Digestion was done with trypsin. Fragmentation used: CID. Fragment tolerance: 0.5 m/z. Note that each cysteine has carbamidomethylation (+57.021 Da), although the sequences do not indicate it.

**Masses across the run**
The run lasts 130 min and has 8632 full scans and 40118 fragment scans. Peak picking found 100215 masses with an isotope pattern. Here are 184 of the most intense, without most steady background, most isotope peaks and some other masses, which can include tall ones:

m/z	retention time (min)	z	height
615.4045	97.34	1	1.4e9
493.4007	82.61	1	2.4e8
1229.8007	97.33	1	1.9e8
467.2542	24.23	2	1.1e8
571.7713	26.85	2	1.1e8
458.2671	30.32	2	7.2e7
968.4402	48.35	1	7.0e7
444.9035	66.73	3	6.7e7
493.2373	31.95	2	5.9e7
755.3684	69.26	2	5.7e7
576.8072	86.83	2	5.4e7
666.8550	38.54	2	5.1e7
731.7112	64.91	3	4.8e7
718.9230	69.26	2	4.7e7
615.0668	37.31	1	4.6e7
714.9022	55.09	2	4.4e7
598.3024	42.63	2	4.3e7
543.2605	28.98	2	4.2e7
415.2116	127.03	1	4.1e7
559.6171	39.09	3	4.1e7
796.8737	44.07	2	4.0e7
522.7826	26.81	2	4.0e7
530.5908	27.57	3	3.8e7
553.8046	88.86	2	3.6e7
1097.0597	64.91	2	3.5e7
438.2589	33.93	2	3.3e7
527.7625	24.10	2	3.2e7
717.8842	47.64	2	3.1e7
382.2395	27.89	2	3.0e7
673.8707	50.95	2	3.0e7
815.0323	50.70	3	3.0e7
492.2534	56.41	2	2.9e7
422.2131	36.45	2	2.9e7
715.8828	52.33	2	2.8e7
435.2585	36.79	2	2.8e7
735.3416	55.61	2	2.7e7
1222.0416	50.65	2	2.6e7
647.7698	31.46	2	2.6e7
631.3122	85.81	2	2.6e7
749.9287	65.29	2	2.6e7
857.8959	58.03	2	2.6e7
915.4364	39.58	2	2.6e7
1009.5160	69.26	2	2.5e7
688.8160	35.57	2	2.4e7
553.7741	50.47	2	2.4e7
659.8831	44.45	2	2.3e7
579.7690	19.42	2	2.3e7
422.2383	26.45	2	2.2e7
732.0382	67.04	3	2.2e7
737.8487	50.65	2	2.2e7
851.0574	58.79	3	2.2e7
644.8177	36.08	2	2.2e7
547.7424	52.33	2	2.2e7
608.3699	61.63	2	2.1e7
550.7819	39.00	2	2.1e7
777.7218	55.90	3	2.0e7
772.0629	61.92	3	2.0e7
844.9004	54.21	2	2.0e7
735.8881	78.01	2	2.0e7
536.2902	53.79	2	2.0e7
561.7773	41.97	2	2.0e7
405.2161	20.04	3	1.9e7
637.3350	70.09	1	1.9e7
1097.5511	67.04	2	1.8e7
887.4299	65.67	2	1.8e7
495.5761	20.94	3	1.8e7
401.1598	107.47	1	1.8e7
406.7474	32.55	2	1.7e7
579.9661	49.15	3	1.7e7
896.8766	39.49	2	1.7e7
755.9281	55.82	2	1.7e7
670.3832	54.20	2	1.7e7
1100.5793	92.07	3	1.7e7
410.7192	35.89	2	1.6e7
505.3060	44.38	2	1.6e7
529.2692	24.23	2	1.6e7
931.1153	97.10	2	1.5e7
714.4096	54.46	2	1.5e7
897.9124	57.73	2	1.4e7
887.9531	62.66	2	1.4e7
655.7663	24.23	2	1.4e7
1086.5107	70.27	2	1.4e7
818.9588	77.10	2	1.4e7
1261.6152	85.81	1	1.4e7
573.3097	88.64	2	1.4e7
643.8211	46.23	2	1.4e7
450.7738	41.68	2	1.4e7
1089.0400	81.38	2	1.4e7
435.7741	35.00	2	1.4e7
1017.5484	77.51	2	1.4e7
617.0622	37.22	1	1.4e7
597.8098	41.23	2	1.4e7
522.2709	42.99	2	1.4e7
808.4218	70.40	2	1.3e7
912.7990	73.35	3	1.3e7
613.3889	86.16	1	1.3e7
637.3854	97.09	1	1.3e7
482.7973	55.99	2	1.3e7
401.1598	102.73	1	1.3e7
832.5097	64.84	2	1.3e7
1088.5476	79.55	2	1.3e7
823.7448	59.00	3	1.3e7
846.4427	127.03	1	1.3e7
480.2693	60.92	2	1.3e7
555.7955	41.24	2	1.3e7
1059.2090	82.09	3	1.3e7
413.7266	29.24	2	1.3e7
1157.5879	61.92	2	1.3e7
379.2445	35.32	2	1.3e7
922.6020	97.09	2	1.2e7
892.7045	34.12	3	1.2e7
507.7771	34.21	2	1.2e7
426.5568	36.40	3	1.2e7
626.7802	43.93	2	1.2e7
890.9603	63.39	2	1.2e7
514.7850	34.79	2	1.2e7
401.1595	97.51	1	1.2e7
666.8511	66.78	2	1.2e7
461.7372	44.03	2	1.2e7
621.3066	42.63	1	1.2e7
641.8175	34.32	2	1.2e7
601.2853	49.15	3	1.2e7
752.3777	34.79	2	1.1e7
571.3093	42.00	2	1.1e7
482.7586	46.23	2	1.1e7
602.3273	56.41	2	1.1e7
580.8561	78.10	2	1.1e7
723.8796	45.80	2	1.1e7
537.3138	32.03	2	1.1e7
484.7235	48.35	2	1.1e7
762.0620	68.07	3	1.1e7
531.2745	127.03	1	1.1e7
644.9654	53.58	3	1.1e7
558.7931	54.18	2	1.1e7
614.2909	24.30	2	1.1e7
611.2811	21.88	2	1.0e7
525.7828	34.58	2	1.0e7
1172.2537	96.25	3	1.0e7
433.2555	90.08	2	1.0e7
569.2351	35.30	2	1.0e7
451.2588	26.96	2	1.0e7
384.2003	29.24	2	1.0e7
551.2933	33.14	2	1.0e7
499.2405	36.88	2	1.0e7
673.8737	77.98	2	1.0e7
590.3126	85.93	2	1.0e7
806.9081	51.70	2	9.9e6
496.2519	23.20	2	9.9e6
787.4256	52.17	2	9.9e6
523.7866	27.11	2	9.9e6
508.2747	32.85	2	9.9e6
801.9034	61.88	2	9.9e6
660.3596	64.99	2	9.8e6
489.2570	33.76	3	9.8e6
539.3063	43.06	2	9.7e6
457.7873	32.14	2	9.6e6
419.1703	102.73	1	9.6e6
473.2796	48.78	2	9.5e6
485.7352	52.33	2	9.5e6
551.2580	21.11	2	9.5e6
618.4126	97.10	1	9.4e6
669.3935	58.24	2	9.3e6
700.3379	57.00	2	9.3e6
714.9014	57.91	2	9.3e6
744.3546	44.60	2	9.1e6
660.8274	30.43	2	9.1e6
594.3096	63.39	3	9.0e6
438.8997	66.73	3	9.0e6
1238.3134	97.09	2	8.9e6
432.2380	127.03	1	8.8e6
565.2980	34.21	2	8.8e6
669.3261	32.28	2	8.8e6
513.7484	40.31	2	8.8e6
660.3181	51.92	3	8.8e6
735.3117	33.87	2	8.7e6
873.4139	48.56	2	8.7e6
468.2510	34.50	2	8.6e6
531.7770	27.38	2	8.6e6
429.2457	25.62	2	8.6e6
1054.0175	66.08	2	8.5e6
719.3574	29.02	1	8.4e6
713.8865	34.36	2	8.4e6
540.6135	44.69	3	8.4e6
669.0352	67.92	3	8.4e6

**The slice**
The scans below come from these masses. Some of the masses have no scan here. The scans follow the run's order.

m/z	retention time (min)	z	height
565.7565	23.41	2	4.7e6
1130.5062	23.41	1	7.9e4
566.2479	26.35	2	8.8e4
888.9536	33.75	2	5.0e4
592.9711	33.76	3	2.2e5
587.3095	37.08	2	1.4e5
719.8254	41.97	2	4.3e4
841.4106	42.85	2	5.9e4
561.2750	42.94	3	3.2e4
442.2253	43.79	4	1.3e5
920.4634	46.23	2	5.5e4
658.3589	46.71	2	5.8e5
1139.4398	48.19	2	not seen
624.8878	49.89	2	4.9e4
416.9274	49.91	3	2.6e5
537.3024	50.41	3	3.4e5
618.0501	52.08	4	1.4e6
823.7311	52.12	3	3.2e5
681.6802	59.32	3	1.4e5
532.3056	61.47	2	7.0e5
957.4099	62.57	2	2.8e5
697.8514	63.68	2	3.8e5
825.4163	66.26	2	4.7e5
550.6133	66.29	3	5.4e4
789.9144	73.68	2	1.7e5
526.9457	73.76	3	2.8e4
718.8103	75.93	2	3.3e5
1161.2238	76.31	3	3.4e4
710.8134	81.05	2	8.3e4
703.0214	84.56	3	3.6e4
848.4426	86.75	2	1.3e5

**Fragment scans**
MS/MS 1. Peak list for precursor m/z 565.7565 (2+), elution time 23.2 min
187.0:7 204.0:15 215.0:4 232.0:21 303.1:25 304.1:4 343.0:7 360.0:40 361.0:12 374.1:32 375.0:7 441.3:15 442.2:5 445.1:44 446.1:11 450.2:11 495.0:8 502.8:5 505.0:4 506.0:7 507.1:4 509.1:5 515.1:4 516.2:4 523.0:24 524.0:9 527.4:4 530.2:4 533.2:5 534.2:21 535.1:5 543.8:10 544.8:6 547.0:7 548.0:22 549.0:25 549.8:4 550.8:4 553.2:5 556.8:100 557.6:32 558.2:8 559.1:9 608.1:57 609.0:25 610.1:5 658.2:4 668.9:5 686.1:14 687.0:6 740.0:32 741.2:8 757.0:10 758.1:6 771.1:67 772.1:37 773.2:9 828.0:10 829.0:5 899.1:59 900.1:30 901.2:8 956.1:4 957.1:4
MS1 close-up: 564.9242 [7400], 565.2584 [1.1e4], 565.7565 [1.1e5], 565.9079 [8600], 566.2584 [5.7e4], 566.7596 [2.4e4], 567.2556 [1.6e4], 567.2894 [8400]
Best candidate: CAQYYAAGAR - secure
Peaks accounted for:
ion	m/z
a2	204.0
b2	232.0
y3	303.1
b3-NH3	343.0
b3	360.0
b3 isotope	361.0
y4	374.1
y4 isotope	375.0
y5	445.1
y5 isotope	446.1
y8++	450.2
a4	495.0
b4-H2O	505.0
b4-NH3	506.0
b4	523.0
b4 isotope	524.0
parent-H2O++	556.8
y6	608.1
y6 isotope	609.0
b5	686.1
b5 isotope	687.0
b6	757.0
b6 isotope	758.1
y7	771.1
y7 isotope	772.1
y8	899.1
y8 isotope	900.1

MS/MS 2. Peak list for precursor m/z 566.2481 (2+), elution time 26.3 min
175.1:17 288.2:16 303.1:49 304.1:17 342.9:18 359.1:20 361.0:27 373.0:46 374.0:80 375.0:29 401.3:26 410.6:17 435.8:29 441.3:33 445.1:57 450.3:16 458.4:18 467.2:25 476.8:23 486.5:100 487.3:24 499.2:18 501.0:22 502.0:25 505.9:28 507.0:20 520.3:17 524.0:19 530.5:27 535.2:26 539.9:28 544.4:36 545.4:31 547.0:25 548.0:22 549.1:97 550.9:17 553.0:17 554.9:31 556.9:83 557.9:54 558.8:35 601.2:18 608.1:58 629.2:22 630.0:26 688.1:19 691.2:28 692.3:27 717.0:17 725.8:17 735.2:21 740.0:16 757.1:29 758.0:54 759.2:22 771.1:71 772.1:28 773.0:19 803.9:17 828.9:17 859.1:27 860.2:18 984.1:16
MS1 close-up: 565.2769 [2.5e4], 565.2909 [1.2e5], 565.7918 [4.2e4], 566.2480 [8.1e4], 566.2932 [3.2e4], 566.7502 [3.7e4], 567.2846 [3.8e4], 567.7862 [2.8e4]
Relative to scan 1, this peptide measures about 0.98 Da heavier. Recurring here: scan 1's y3, y4, y5, y6 and y7.
Best candidate: CAQ(deam)YYAAGAR - probable
Peaks accounted for:
ion	m/z
y1	175.1
y3	303.1
b3-H2O	342.9
b3	361.0
y4	374.0
y4 isotope	375.0
y5	445.1
y9++	486.5
b4-H2O	505.9
b4	524.0
parent-H2O++	556.9
y6	608.1
b6	758.0
b6 isotope	759.2
y7	771.1
y7 isotope	772.1

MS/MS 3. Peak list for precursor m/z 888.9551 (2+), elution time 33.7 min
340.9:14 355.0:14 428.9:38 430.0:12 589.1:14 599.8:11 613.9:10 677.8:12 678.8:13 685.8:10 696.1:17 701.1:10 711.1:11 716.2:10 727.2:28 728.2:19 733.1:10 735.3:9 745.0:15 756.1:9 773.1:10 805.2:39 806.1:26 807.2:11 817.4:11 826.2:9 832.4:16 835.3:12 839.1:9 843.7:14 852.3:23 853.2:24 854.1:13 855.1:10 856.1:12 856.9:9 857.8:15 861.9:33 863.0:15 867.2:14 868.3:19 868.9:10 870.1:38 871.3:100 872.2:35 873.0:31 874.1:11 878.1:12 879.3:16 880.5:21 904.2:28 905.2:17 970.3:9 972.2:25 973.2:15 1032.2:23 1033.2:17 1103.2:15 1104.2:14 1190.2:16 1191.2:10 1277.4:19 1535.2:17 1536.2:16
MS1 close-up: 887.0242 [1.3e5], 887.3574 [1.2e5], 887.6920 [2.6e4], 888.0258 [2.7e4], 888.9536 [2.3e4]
Best candidate: LKEESSAQVSELEATR - secure
Peaks accounted for:
ion	m/z
y5	589.1
y6-NH3	701.1
b7-H2O	727.2
b7	745.0
y7	805.2
y15++	832.4
b8-NH3	856.1
y8	904.2
y8 isotope	905.2
b9	972.2
b9 isotope	973.2
y9	1032.2
y9 isotope	1033.2
y10	1103.2
y11	1190.2
y11 isotope	1191.2
y12	1277.4
y14	1535.2
y14 isotope	1536.2

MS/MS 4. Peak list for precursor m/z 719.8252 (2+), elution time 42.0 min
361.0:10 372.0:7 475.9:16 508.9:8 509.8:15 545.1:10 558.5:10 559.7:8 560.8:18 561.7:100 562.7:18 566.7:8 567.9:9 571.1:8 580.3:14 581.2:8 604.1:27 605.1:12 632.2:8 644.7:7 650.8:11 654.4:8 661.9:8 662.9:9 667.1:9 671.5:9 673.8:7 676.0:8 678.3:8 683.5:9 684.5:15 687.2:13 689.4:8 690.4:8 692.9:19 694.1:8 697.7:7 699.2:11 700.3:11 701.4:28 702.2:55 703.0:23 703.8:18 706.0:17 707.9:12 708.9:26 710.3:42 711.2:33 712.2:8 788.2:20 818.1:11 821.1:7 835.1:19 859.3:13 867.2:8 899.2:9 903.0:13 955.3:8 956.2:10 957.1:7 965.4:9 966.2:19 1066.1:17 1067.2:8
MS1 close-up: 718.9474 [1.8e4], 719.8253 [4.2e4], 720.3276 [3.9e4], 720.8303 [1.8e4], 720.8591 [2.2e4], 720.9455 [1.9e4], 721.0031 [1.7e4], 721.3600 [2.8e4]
Best candidate: SSEFEAAIQN(deam)GER - probable
Peaks accounted for:
ion	m/z
y3	361.0
y4	475.9
b5	580.3
y5	604.1
y5 isotope	605.1
y6-H2O	699.2
y7	788.2
b8	835.1
y8	859.3

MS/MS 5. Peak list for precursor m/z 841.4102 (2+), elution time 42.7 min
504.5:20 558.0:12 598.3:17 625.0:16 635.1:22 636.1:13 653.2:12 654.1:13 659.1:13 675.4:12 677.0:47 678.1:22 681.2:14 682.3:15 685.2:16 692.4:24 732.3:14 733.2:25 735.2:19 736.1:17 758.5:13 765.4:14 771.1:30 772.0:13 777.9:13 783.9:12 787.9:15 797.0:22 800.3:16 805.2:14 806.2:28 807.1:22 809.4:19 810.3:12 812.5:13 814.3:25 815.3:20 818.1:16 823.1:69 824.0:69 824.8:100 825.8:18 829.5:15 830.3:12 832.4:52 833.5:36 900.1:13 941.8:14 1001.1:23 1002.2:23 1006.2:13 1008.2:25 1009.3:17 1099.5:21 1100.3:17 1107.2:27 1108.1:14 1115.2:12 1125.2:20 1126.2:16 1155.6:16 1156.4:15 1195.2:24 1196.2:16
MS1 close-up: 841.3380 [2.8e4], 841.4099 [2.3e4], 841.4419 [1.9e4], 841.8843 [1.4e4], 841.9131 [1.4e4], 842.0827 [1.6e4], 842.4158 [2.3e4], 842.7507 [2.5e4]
Best candidate: VLNQLLTEM(ox)DGM(ox)SAK - probable
Peaks accounted for:
ion	m/z
y10++	558.0
b7-NH3	765.4
y7	771.1
y7 isotope	772.0
parent-H2O++	832.4
b10-H2O	1155.6

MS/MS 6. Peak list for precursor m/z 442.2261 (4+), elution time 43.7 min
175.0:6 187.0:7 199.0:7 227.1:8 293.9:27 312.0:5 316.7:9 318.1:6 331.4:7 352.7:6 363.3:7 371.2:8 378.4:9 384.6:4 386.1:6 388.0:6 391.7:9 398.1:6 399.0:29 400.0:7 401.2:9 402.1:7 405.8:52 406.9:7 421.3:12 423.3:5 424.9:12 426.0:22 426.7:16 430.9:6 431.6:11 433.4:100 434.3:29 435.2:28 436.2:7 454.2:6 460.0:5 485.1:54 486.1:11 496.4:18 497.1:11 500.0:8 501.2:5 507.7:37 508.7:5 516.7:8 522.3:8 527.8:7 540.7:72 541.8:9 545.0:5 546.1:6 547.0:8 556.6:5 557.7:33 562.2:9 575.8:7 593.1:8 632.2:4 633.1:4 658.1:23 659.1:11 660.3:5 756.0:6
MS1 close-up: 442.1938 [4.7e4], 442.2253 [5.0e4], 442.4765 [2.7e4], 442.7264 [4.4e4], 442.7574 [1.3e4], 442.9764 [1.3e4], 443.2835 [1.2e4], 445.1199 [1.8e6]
Best candidate: GAVCLDGTLPGYHLHR - probable
Peaks accounted for:
ion	m/z
y1	175.0
y6++	391.7
y8++	497.1
b5	501.2
y4	562.2
y10++	575.8

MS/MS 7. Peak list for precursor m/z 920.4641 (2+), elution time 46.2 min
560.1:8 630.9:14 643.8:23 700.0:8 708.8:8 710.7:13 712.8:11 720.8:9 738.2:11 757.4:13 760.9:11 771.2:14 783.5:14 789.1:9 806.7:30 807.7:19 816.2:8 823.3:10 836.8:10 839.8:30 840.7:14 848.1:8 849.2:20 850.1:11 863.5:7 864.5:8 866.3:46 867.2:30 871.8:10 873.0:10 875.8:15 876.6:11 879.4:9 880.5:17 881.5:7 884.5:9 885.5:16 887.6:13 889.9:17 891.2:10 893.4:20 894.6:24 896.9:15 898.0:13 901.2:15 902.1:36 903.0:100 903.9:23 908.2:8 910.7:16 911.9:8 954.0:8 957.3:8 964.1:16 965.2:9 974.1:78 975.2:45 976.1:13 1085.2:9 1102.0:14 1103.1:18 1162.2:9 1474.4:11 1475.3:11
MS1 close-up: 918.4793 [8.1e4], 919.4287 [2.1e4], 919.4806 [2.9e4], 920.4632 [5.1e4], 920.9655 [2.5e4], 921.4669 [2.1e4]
Best candidate: LNVGGPSLQPSDDTGLNR - probable
Peaks accounted for:
ion	m/z
b8	738.2
y15++	757.4
b9	866.3
b9 isotope	867.2
y9-NH3	957.3
y9	974.1
y9 isotope	975.2

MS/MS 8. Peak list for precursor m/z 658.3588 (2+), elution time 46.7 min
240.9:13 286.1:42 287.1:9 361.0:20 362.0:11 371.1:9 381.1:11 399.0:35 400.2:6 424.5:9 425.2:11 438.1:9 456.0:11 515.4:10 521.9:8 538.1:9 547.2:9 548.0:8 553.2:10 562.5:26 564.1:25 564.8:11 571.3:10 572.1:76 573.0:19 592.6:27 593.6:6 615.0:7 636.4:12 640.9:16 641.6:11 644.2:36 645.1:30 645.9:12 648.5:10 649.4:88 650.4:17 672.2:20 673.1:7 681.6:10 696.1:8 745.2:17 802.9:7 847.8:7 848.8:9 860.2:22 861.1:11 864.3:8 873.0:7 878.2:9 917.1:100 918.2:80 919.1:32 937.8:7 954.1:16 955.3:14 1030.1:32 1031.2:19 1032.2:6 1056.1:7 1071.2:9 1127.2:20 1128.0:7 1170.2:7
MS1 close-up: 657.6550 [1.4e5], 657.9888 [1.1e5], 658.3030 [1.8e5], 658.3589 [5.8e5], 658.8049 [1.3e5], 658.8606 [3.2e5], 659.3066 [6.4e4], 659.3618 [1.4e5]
Best candidate: TALLGDTPSVDVK - secure
Peaks accounted for:
ion	m/z
b3	286.1
y3	361.0
a4	371.1
b4-H2O	381.1
b4	399.0
b4 isotope	400.2
b5-H2O	438.1
b5	456.0
y5	547.2
y11++	572.1
y6	644.2
parent-H2O++	649.4
b7	672.2
b7 isotope	673.1
y7	745.2
y8	860.2
y8 isotope	861.1
y9	917.1

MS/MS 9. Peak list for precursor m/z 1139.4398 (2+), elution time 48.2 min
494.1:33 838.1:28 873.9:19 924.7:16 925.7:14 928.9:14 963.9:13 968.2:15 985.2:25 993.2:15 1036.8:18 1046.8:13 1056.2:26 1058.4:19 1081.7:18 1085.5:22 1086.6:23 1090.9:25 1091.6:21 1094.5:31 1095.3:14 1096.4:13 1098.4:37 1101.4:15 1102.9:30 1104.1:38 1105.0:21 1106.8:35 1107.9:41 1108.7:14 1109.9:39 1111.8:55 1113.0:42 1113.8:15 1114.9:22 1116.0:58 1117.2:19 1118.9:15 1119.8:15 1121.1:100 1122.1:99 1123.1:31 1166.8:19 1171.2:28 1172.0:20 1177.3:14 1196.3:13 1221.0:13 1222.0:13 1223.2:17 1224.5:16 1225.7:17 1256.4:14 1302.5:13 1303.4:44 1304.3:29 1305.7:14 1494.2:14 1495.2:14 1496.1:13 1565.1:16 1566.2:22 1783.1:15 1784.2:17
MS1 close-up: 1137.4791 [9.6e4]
Best candidate: unknown

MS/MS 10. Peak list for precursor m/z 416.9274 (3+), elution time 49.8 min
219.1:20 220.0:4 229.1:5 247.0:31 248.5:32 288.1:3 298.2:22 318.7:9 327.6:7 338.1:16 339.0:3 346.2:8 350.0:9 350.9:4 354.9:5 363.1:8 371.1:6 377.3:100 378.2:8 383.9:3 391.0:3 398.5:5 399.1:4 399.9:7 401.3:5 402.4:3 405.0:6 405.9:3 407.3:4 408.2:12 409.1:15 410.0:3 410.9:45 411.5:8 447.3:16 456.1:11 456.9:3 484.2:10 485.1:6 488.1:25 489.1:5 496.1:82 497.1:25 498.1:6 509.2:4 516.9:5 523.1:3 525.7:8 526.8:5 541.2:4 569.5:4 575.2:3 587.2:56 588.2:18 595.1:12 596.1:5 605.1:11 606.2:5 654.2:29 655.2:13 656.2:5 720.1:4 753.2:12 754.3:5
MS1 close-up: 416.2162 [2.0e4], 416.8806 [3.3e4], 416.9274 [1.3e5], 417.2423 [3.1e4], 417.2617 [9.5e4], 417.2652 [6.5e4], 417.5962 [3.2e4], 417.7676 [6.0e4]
Best candidate: KLLVSLVSAYR - secure
Peaks accounted for:
ion	m/z
y4++	248.5
y5++	298.2
b6-H2O++	318.7
y2	338.1
b7++	377.3
y3	409.1
y3 isotope	410.0
parent-H2O+++	410.9
b9-H2O++ or y8++	447.3
b9++	456.1
y4	496.1
y4 isotope	497.1
b5	541.2
y5	595.1
y5 isotope	596.1
b6	654.2
b6 isotope	655.2
b7	753.2
b7 isotope	754.3

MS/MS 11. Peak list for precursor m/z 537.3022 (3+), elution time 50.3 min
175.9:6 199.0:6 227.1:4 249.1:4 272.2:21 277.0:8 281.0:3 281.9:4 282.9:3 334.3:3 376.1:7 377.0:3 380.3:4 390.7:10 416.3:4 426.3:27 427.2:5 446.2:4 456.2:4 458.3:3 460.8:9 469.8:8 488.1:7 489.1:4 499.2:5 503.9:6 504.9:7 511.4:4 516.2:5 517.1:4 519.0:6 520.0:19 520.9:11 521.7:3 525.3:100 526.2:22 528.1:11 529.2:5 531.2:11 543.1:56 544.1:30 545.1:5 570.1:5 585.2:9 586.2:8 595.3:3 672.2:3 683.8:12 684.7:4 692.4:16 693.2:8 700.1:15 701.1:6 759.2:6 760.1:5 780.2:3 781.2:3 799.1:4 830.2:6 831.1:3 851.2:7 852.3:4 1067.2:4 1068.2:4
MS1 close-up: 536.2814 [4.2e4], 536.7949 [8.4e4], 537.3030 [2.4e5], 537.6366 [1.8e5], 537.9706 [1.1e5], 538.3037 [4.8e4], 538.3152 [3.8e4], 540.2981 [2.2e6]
Best candidate: LIGATNPLASEPGTIR - uncertain or IIGATNPLASEPGTIR - uncertain
The sequence fits with Ile and with Leu.
Fragments explained for the leading candidate:
ion	m/z
a2	199.0
b2	227.1
y5++	272.2
b8++	390.7
b9++	426.3
y4	446.2
b5	456.2
b10-H2O++	460.8
b11-H2O++	525.3
parent-H2O+++	531.2
y5	543.1
b6	570.1
y6	672.2
y14-NH3++ or y14-H2O++	683.8
y14++	692.4
y7	759.2
b8	780.2
y8	830.2
y8 isotope	831.1
b9	851.2
b9 isotope	852.3

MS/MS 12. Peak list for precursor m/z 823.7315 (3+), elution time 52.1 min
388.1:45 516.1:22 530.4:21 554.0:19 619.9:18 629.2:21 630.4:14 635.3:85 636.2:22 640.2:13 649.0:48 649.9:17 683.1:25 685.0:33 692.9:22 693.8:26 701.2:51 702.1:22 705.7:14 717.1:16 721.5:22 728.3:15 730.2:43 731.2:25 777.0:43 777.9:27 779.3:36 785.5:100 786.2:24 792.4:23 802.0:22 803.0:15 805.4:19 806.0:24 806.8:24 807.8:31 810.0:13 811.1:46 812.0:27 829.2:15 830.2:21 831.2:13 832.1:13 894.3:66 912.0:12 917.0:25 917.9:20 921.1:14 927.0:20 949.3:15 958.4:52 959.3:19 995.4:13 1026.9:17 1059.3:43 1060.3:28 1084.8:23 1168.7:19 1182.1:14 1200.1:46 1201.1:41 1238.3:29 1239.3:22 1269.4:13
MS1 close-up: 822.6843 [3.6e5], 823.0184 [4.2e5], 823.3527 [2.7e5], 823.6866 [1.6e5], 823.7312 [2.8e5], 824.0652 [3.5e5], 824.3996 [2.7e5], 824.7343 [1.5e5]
Best candidate: DGDEHEFSPADPITEVTLKPGSK - secure
Peaks accounted for:
ion	m/z
y4	388.1
y5	516.1
y10++	530.4
b5	554.0
y6	629.2
y12++	635.3
b12-H2O++	640.2
b12++	649.0
b6	683.1
y19+++	685.0
y13++	692.9
b13++	705.7
y14++	728.3
y7	730.2
y7 isotope	731.2
y15++	777.0
y22+++	785.5
y8	829.2
b7	830.2
b7 isotope	831.2
y17++	894.3
y9	958.4
y9 isotope	959.3
y19++	1026.9
y10	1059.3
y10 isotope	1060.3

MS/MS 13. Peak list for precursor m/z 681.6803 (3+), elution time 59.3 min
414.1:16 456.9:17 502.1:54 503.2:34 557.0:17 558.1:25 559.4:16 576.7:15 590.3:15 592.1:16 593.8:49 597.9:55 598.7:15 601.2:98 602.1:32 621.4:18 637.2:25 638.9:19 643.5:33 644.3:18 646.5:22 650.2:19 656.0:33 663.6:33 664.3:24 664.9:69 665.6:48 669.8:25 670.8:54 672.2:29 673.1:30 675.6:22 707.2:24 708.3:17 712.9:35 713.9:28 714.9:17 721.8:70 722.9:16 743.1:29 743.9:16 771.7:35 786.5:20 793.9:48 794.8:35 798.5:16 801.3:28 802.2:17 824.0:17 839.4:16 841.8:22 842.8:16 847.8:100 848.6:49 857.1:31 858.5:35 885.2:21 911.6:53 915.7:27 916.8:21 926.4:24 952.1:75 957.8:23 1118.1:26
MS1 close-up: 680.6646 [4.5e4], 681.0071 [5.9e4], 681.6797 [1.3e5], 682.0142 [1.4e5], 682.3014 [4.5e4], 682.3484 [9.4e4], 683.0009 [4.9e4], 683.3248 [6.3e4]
Best candidate: DPDETEGLKEGASLVEVVR - secure
Peaks accounted for:
ion	m/z
y4	502.1
b5	558.1
y11++	593.8
y5	601.2
y5 isotope	602.1
y18+++	643.5
y12++	650.2
b13++	664.9
parent-H2O+++	675.6
b14++	721.8
y14++	743.1
b15++	771.7
y15++	793.9
y7	801.3
y7 isotope	802.2
b8	857.1
y16++	858.5
b17++	885.2
y17++	915.7

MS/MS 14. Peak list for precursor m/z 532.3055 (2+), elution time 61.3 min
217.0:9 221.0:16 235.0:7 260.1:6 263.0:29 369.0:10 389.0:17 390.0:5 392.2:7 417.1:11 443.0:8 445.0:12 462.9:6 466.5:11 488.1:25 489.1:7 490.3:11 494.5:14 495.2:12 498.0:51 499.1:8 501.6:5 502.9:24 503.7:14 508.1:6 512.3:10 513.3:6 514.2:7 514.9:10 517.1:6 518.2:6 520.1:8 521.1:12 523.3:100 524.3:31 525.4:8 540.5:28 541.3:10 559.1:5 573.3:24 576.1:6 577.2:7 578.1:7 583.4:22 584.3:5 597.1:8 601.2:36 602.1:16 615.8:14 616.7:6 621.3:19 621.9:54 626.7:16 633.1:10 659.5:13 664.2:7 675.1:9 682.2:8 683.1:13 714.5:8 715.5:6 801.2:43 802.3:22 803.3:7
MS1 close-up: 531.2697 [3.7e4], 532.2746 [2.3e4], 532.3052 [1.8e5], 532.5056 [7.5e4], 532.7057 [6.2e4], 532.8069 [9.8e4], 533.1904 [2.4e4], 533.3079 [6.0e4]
Best candidate: FDSLLVELK - secure
Peaks accounted for:
ion	m/z
a2	235.0
y2	260.1
b2	263.0
y3	389.0
y3 isotope	390.0
b4-H2O	445.0
y4	488.1
y4 isotope	489.1
parent-H2O++	523.3
b5	576.1
y5	601.2
y5 isotope	602.1
y7	801.2
y7 isotope	802.3

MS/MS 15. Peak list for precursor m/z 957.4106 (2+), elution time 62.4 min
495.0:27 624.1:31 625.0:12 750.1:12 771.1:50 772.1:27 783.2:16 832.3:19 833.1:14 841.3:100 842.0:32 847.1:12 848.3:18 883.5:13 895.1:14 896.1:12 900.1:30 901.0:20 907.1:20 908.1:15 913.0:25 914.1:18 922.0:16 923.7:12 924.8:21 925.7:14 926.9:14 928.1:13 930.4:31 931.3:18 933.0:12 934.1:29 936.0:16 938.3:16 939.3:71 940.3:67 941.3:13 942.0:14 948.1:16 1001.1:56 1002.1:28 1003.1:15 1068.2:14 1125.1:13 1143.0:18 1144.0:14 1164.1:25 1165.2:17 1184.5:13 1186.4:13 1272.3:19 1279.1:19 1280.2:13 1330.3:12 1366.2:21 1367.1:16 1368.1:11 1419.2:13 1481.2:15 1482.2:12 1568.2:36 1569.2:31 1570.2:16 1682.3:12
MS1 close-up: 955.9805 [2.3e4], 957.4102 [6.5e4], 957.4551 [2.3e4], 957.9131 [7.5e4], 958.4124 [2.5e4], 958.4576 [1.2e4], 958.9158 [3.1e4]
Best candidate: TMISDSDYTEFENFSK - secure
Peaks accounted for:
ion	m/z
y4	495.0
y5	624.1
y5 isotope	625.0
b7	750.1
y6	771.1
y6 isotope	772.1
y14++	841.3
b8-H2O	895.1
y7	900.1
y7 isotope	901.0
b8	913.0
b8 isotope	914.1
parent-H2O++	948.1
y8	1001.1
y8 isotope	1002.1
b10-H2O	1125.1
b10	1143.0
b10 isotope	1144.0
y9	1164.1
y9 isotope	1165.2
b11-H2O	1272.3
y10	1279.1
y10 isotope	1280.2
y11	1366.2
y11 isotope	1367.1
b12	1419.2
y12	1481.2
y12 isotope	1482.2
y13	1568.2
y13 isotope	1569.2

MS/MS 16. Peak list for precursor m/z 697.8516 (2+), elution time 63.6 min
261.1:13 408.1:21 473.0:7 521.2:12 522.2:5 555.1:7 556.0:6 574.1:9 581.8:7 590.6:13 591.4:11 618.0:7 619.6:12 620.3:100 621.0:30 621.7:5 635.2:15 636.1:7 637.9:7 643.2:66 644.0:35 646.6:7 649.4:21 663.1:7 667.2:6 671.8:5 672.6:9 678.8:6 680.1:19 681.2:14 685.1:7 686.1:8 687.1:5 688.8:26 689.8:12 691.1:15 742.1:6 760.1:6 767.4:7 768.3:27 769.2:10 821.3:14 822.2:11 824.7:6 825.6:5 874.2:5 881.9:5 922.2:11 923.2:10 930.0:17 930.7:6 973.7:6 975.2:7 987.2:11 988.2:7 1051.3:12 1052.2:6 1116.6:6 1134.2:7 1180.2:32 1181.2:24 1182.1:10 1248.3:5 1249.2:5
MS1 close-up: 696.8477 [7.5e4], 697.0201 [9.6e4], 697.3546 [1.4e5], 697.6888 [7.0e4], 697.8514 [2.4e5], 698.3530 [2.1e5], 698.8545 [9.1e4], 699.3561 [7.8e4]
Best candidate: TIEQ(deam)TWNLFNK - probable
Peaks accounted for:
ion	m/z
y2	261.1
y3	408.1
b4	473.0
y4	521.2
y4 isotope	522.2
b5	574.1
y9++	590.6
y5	635.2
y5 isotope	636.1
parent-H2O++	688.8
b6	760.1
y6	821.3
b7	874.2
y7	922.2
b8	987.2
b8 isotope	988.2
y8	1051.3
y8 isotope	1052.2
y9	1180.2
y9 isotope	1181.2
b10	1248.3

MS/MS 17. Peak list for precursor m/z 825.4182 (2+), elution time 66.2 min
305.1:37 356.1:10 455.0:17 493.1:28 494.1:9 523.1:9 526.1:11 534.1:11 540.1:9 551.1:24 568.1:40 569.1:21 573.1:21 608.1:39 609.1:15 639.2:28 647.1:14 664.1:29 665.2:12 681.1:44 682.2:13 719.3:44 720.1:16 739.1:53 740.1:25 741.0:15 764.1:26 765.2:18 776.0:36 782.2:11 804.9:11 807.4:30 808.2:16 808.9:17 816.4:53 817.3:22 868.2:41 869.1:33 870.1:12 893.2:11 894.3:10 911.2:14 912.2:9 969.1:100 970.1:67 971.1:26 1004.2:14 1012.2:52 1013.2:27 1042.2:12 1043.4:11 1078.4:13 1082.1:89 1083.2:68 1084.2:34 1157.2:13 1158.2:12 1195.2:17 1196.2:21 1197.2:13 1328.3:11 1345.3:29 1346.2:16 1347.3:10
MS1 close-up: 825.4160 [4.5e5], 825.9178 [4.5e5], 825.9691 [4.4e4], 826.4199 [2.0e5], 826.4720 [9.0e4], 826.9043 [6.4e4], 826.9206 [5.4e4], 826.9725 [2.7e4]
Best candidate: VLNQLLTEMDGMSAK - secure
Peaks accounted for:
ion	m/z
y3	305.1
b4	455.0
y5	493.1
y5 isotope	494.1
a5	540.1
b5-NH3	551.1
b5	568.1
y6	608.1
y6 isotope	609.1
b6-NH3	664.1
b6-NH3 isotope	665.2
b6	681.1
b6 isotope	682.2
y13++	719.3
y7	739.1
y7 isotope	740.1
y14++	776.0
b7	782.2
parent-H2O++	816.4
y8	868.2
b8-H2O	893.2
b8	911.2
b8 isotope	912.2
y9	969.1
y9 isotope	970.1
b9	1042.2
y10	1082.1
y10 isotope	1083.2
b10	1157.2
y11	1195.2
b12-NH3	1328.3
b12	1345.3
b12 isotope	1346.2

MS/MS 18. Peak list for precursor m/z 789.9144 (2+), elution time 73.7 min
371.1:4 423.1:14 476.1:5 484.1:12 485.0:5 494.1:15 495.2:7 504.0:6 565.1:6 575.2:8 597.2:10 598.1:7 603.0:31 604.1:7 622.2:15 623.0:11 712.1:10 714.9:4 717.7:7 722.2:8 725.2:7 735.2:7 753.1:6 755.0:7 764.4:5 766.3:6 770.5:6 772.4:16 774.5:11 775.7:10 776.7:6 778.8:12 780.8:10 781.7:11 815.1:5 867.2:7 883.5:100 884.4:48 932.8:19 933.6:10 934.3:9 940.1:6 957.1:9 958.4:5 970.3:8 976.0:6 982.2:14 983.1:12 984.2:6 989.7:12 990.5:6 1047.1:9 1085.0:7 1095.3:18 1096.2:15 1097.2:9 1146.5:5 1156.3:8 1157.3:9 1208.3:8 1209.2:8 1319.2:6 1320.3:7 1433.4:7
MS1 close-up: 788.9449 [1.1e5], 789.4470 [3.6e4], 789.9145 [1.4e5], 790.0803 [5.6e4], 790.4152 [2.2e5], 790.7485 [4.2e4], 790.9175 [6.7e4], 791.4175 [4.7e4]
Best candidate: GVDVILDNMGAAYLK - secure
Peaks accounted for:
ion	m/z
b4	371.1
y3	423.1
y4-H2O	476.1
b5	484.1
b5 isotope	485.0
y4	494.1
y5	565.1
b6	597.2
y6	622.2
b7 or y13++	712.1
y7-H2O	735.2
parent-H2O++	780.8
parent-NH3++	781.7
y8	867.2
b9	957.1
y9	982.2
y10	1095.3
y10 isotope	1096.2
b12	1156.3

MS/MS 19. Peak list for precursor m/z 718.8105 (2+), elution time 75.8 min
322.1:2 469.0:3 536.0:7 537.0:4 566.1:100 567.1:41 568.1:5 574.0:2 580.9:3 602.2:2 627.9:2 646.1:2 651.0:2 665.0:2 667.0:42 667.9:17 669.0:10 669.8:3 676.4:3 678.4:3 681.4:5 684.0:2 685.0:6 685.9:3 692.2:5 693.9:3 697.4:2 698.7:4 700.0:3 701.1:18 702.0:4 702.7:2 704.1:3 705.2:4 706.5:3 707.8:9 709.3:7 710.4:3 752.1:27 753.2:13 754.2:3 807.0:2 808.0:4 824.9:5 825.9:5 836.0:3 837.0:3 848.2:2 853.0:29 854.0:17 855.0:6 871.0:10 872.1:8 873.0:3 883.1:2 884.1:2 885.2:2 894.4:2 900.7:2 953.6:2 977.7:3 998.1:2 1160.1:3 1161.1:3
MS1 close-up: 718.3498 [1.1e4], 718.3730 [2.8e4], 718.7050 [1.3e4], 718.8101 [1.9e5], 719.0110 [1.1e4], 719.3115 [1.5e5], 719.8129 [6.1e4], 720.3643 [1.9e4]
Best candidate: EM(ox)YNMWPFFR - secure
Peaks accounted for:
ion	m/z
y2	322.1
y3	469.0
b4-H2O	536.0
y4	566.1
y4 isotope	567.1
b5-H2O	667.0
b5-H2O isotope	667.9
b5	685.0
b5 isotope	685.9
y5	752.1
y5 isotope	753.2
b6-H2O	853.0
b6-H2O isotope	854.0
b6	871.0
y6	883.1

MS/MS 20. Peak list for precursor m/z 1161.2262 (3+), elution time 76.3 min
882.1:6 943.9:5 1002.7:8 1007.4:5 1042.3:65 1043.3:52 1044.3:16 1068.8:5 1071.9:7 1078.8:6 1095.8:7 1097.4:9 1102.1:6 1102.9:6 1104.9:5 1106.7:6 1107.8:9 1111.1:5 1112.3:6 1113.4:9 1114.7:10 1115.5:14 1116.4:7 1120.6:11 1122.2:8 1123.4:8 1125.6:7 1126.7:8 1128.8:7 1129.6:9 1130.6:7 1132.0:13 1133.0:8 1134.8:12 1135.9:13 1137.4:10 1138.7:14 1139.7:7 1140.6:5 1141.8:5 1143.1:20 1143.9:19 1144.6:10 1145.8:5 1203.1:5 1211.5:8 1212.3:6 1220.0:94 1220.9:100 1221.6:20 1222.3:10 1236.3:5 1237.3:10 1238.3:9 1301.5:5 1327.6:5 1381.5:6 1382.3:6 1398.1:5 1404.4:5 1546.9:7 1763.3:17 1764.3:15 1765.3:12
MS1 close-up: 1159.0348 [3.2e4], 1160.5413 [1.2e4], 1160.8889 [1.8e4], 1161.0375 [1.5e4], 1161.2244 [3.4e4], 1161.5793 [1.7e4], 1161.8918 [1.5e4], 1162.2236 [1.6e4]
Best candidate: none found

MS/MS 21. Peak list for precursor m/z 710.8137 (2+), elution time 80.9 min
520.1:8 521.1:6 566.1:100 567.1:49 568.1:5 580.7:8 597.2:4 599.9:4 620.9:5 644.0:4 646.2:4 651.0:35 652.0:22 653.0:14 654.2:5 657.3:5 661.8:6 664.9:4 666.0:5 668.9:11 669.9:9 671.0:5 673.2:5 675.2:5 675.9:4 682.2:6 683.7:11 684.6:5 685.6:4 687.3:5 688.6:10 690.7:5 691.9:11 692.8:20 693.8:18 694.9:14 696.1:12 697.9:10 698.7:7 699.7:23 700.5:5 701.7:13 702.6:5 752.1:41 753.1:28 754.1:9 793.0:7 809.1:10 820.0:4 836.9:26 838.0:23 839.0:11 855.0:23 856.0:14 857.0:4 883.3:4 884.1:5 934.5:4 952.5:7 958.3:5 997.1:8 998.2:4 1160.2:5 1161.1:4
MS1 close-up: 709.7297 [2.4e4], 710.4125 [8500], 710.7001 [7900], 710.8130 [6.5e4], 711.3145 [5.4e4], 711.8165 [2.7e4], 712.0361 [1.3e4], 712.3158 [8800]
Compared with scan 19, this peptide measures about 15.99 Da lighter. Shared peaks include that scan's y4, y5 and y6. Moved by the same mass: that scan's b5 to 668.9, b6 to 855.0.
Best candidate: EMYNMWPFFR - secure
Peaks accounted for:
ion	m/z
b4-H2O	520.1
y4	566.1
y4 isotope	567.1
y8++	580.7
b5-H2O	651.0
b5	668.9
parent-H2O++	701.7
y5	752.1
b6-H2O	836.9
b6	855.0
b6 isotope	856.0
y6	883.3

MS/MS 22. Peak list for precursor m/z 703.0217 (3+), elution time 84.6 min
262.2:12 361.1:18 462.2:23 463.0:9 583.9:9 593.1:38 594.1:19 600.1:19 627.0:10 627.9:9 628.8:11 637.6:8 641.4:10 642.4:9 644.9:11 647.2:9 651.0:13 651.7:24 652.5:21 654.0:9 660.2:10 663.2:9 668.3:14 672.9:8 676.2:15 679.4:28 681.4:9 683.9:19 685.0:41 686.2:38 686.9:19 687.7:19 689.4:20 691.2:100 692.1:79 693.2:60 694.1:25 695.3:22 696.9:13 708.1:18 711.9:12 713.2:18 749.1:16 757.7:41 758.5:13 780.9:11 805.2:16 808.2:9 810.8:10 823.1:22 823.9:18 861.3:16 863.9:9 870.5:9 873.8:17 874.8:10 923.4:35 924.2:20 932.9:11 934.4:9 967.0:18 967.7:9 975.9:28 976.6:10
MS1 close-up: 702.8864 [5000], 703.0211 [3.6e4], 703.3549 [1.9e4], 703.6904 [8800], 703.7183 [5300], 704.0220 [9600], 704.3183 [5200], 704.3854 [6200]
Best candidate: GVSEDDVDKVEELVMTTLK - secure
Peaks accounted for:
ion	m/z
y3	361.1
y4	462.2
y4 isotope	463.0
y5	593.1
y5 isotope	594.1
b12++	651.7
b14++	757.7
y7	805.2
b16++	873.8
y16-H2O++	923.4
y8	934.4
y17++	975.9

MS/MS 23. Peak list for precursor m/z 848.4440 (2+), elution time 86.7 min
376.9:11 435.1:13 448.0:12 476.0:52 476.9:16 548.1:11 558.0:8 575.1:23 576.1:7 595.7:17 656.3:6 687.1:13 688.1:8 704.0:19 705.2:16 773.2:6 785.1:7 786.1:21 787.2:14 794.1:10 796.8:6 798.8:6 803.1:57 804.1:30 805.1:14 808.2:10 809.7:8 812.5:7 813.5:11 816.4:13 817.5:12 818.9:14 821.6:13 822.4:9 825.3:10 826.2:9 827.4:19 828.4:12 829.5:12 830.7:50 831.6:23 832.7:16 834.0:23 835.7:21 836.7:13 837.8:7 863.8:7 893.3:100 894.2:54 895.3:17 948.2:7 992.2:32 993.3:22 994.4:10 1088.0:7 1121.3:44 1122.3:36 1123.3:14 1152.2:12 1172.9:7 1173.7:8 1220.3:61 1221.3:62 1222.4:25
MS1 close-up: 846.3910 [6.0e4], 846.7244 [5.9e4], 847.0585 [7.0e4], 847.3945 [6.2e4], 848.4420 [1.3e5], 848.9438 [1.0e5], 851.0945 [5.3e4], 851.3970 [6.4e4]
Best candidate: DM(ox)NVVEVPTFLFLR - secure
Peaks accounted for:
ion	m/z
b3	376.9
y3	435.1
a4	448.0
b4	476.0
b4 isotope	476.9
y4	548.1
b5-NH3	558.0
b5	575.1
b5 isotope	576.1
b6-NH3	687.1
b6	704.0
b7-H2O	785.1
b7-NH3	786.1
b7-NH3 isotope	787.2
b7	803.1
b7 isotope	804.1
y7	893.3
y7 isotope	894.2
y8	992.2
y8 isotope	993.3
y9	1121.3
y9 isotope	1122.3
y10	1220.3

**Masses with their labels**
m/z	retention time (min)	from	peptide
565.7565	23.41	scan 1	CAQYYAAGAR
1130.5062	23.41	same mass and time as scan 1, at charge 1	CAQYYAAGAR
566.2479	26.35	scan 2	CAQ(deam)YYAAGAR
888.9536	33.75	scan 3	LKEESSAQVSELEATR
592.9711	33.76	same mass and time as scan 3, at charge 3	LKEESSAQVSELEATR
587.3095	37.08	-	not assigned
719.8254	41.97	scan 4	SSEFEAAIQN(deam)GER
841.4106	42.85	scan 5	VLNQLLTEM(ox)DGM(ox)SAK
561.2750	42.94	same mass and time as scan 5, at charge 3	VLNQLLTEM(ox)DGM(ox)SAK
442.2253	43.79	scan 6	GAVCLDGTLPGYHLHR
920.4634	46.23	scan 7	LNVGGPSLQPSDDTGLNR
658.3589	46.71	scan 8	TALLGDTPSVDVK
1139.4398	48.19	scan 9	not assigned
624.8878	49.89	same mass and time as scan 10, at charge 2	KLLVSLVSAYR
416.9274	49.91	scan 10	KLLVSLVSAYR
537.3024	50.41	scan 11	LIGATNPLASEPGTIR (I or L uncertain)
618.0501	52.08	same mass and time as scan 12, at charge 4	DGDEHEFSPADPITEVTLKPGSK
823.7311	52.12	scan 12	DGDEHEFSPADPITEVTLKPGSK
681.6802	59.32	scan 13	DPDETEGLKEGASLVEVVR
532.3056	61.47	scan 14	FDSLLVELK
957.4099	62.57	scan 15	TMISDSDYTEFENFSK
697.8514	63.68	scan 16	TIEQ(deam)TWNLFNK
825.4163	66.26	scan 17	VLNQLLTEMDGMSAK
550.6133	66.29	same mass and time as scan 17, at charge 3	VLNQLLTEMDGMSAK
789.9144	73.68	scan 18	GVDVILDNMGAAYLK
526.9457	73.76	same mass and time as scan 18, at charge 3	GVDVILDNMGAAYLK
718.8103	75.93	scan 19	EM(ox)YNMWPFFR
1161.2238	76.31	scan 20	not assigned
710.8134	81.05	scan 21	EMYNMWPFFR
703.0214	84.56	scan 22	GVSEDDVDKVEELVMTTLK
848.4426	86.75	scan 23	DM(ox)NVVEVPTFLFLR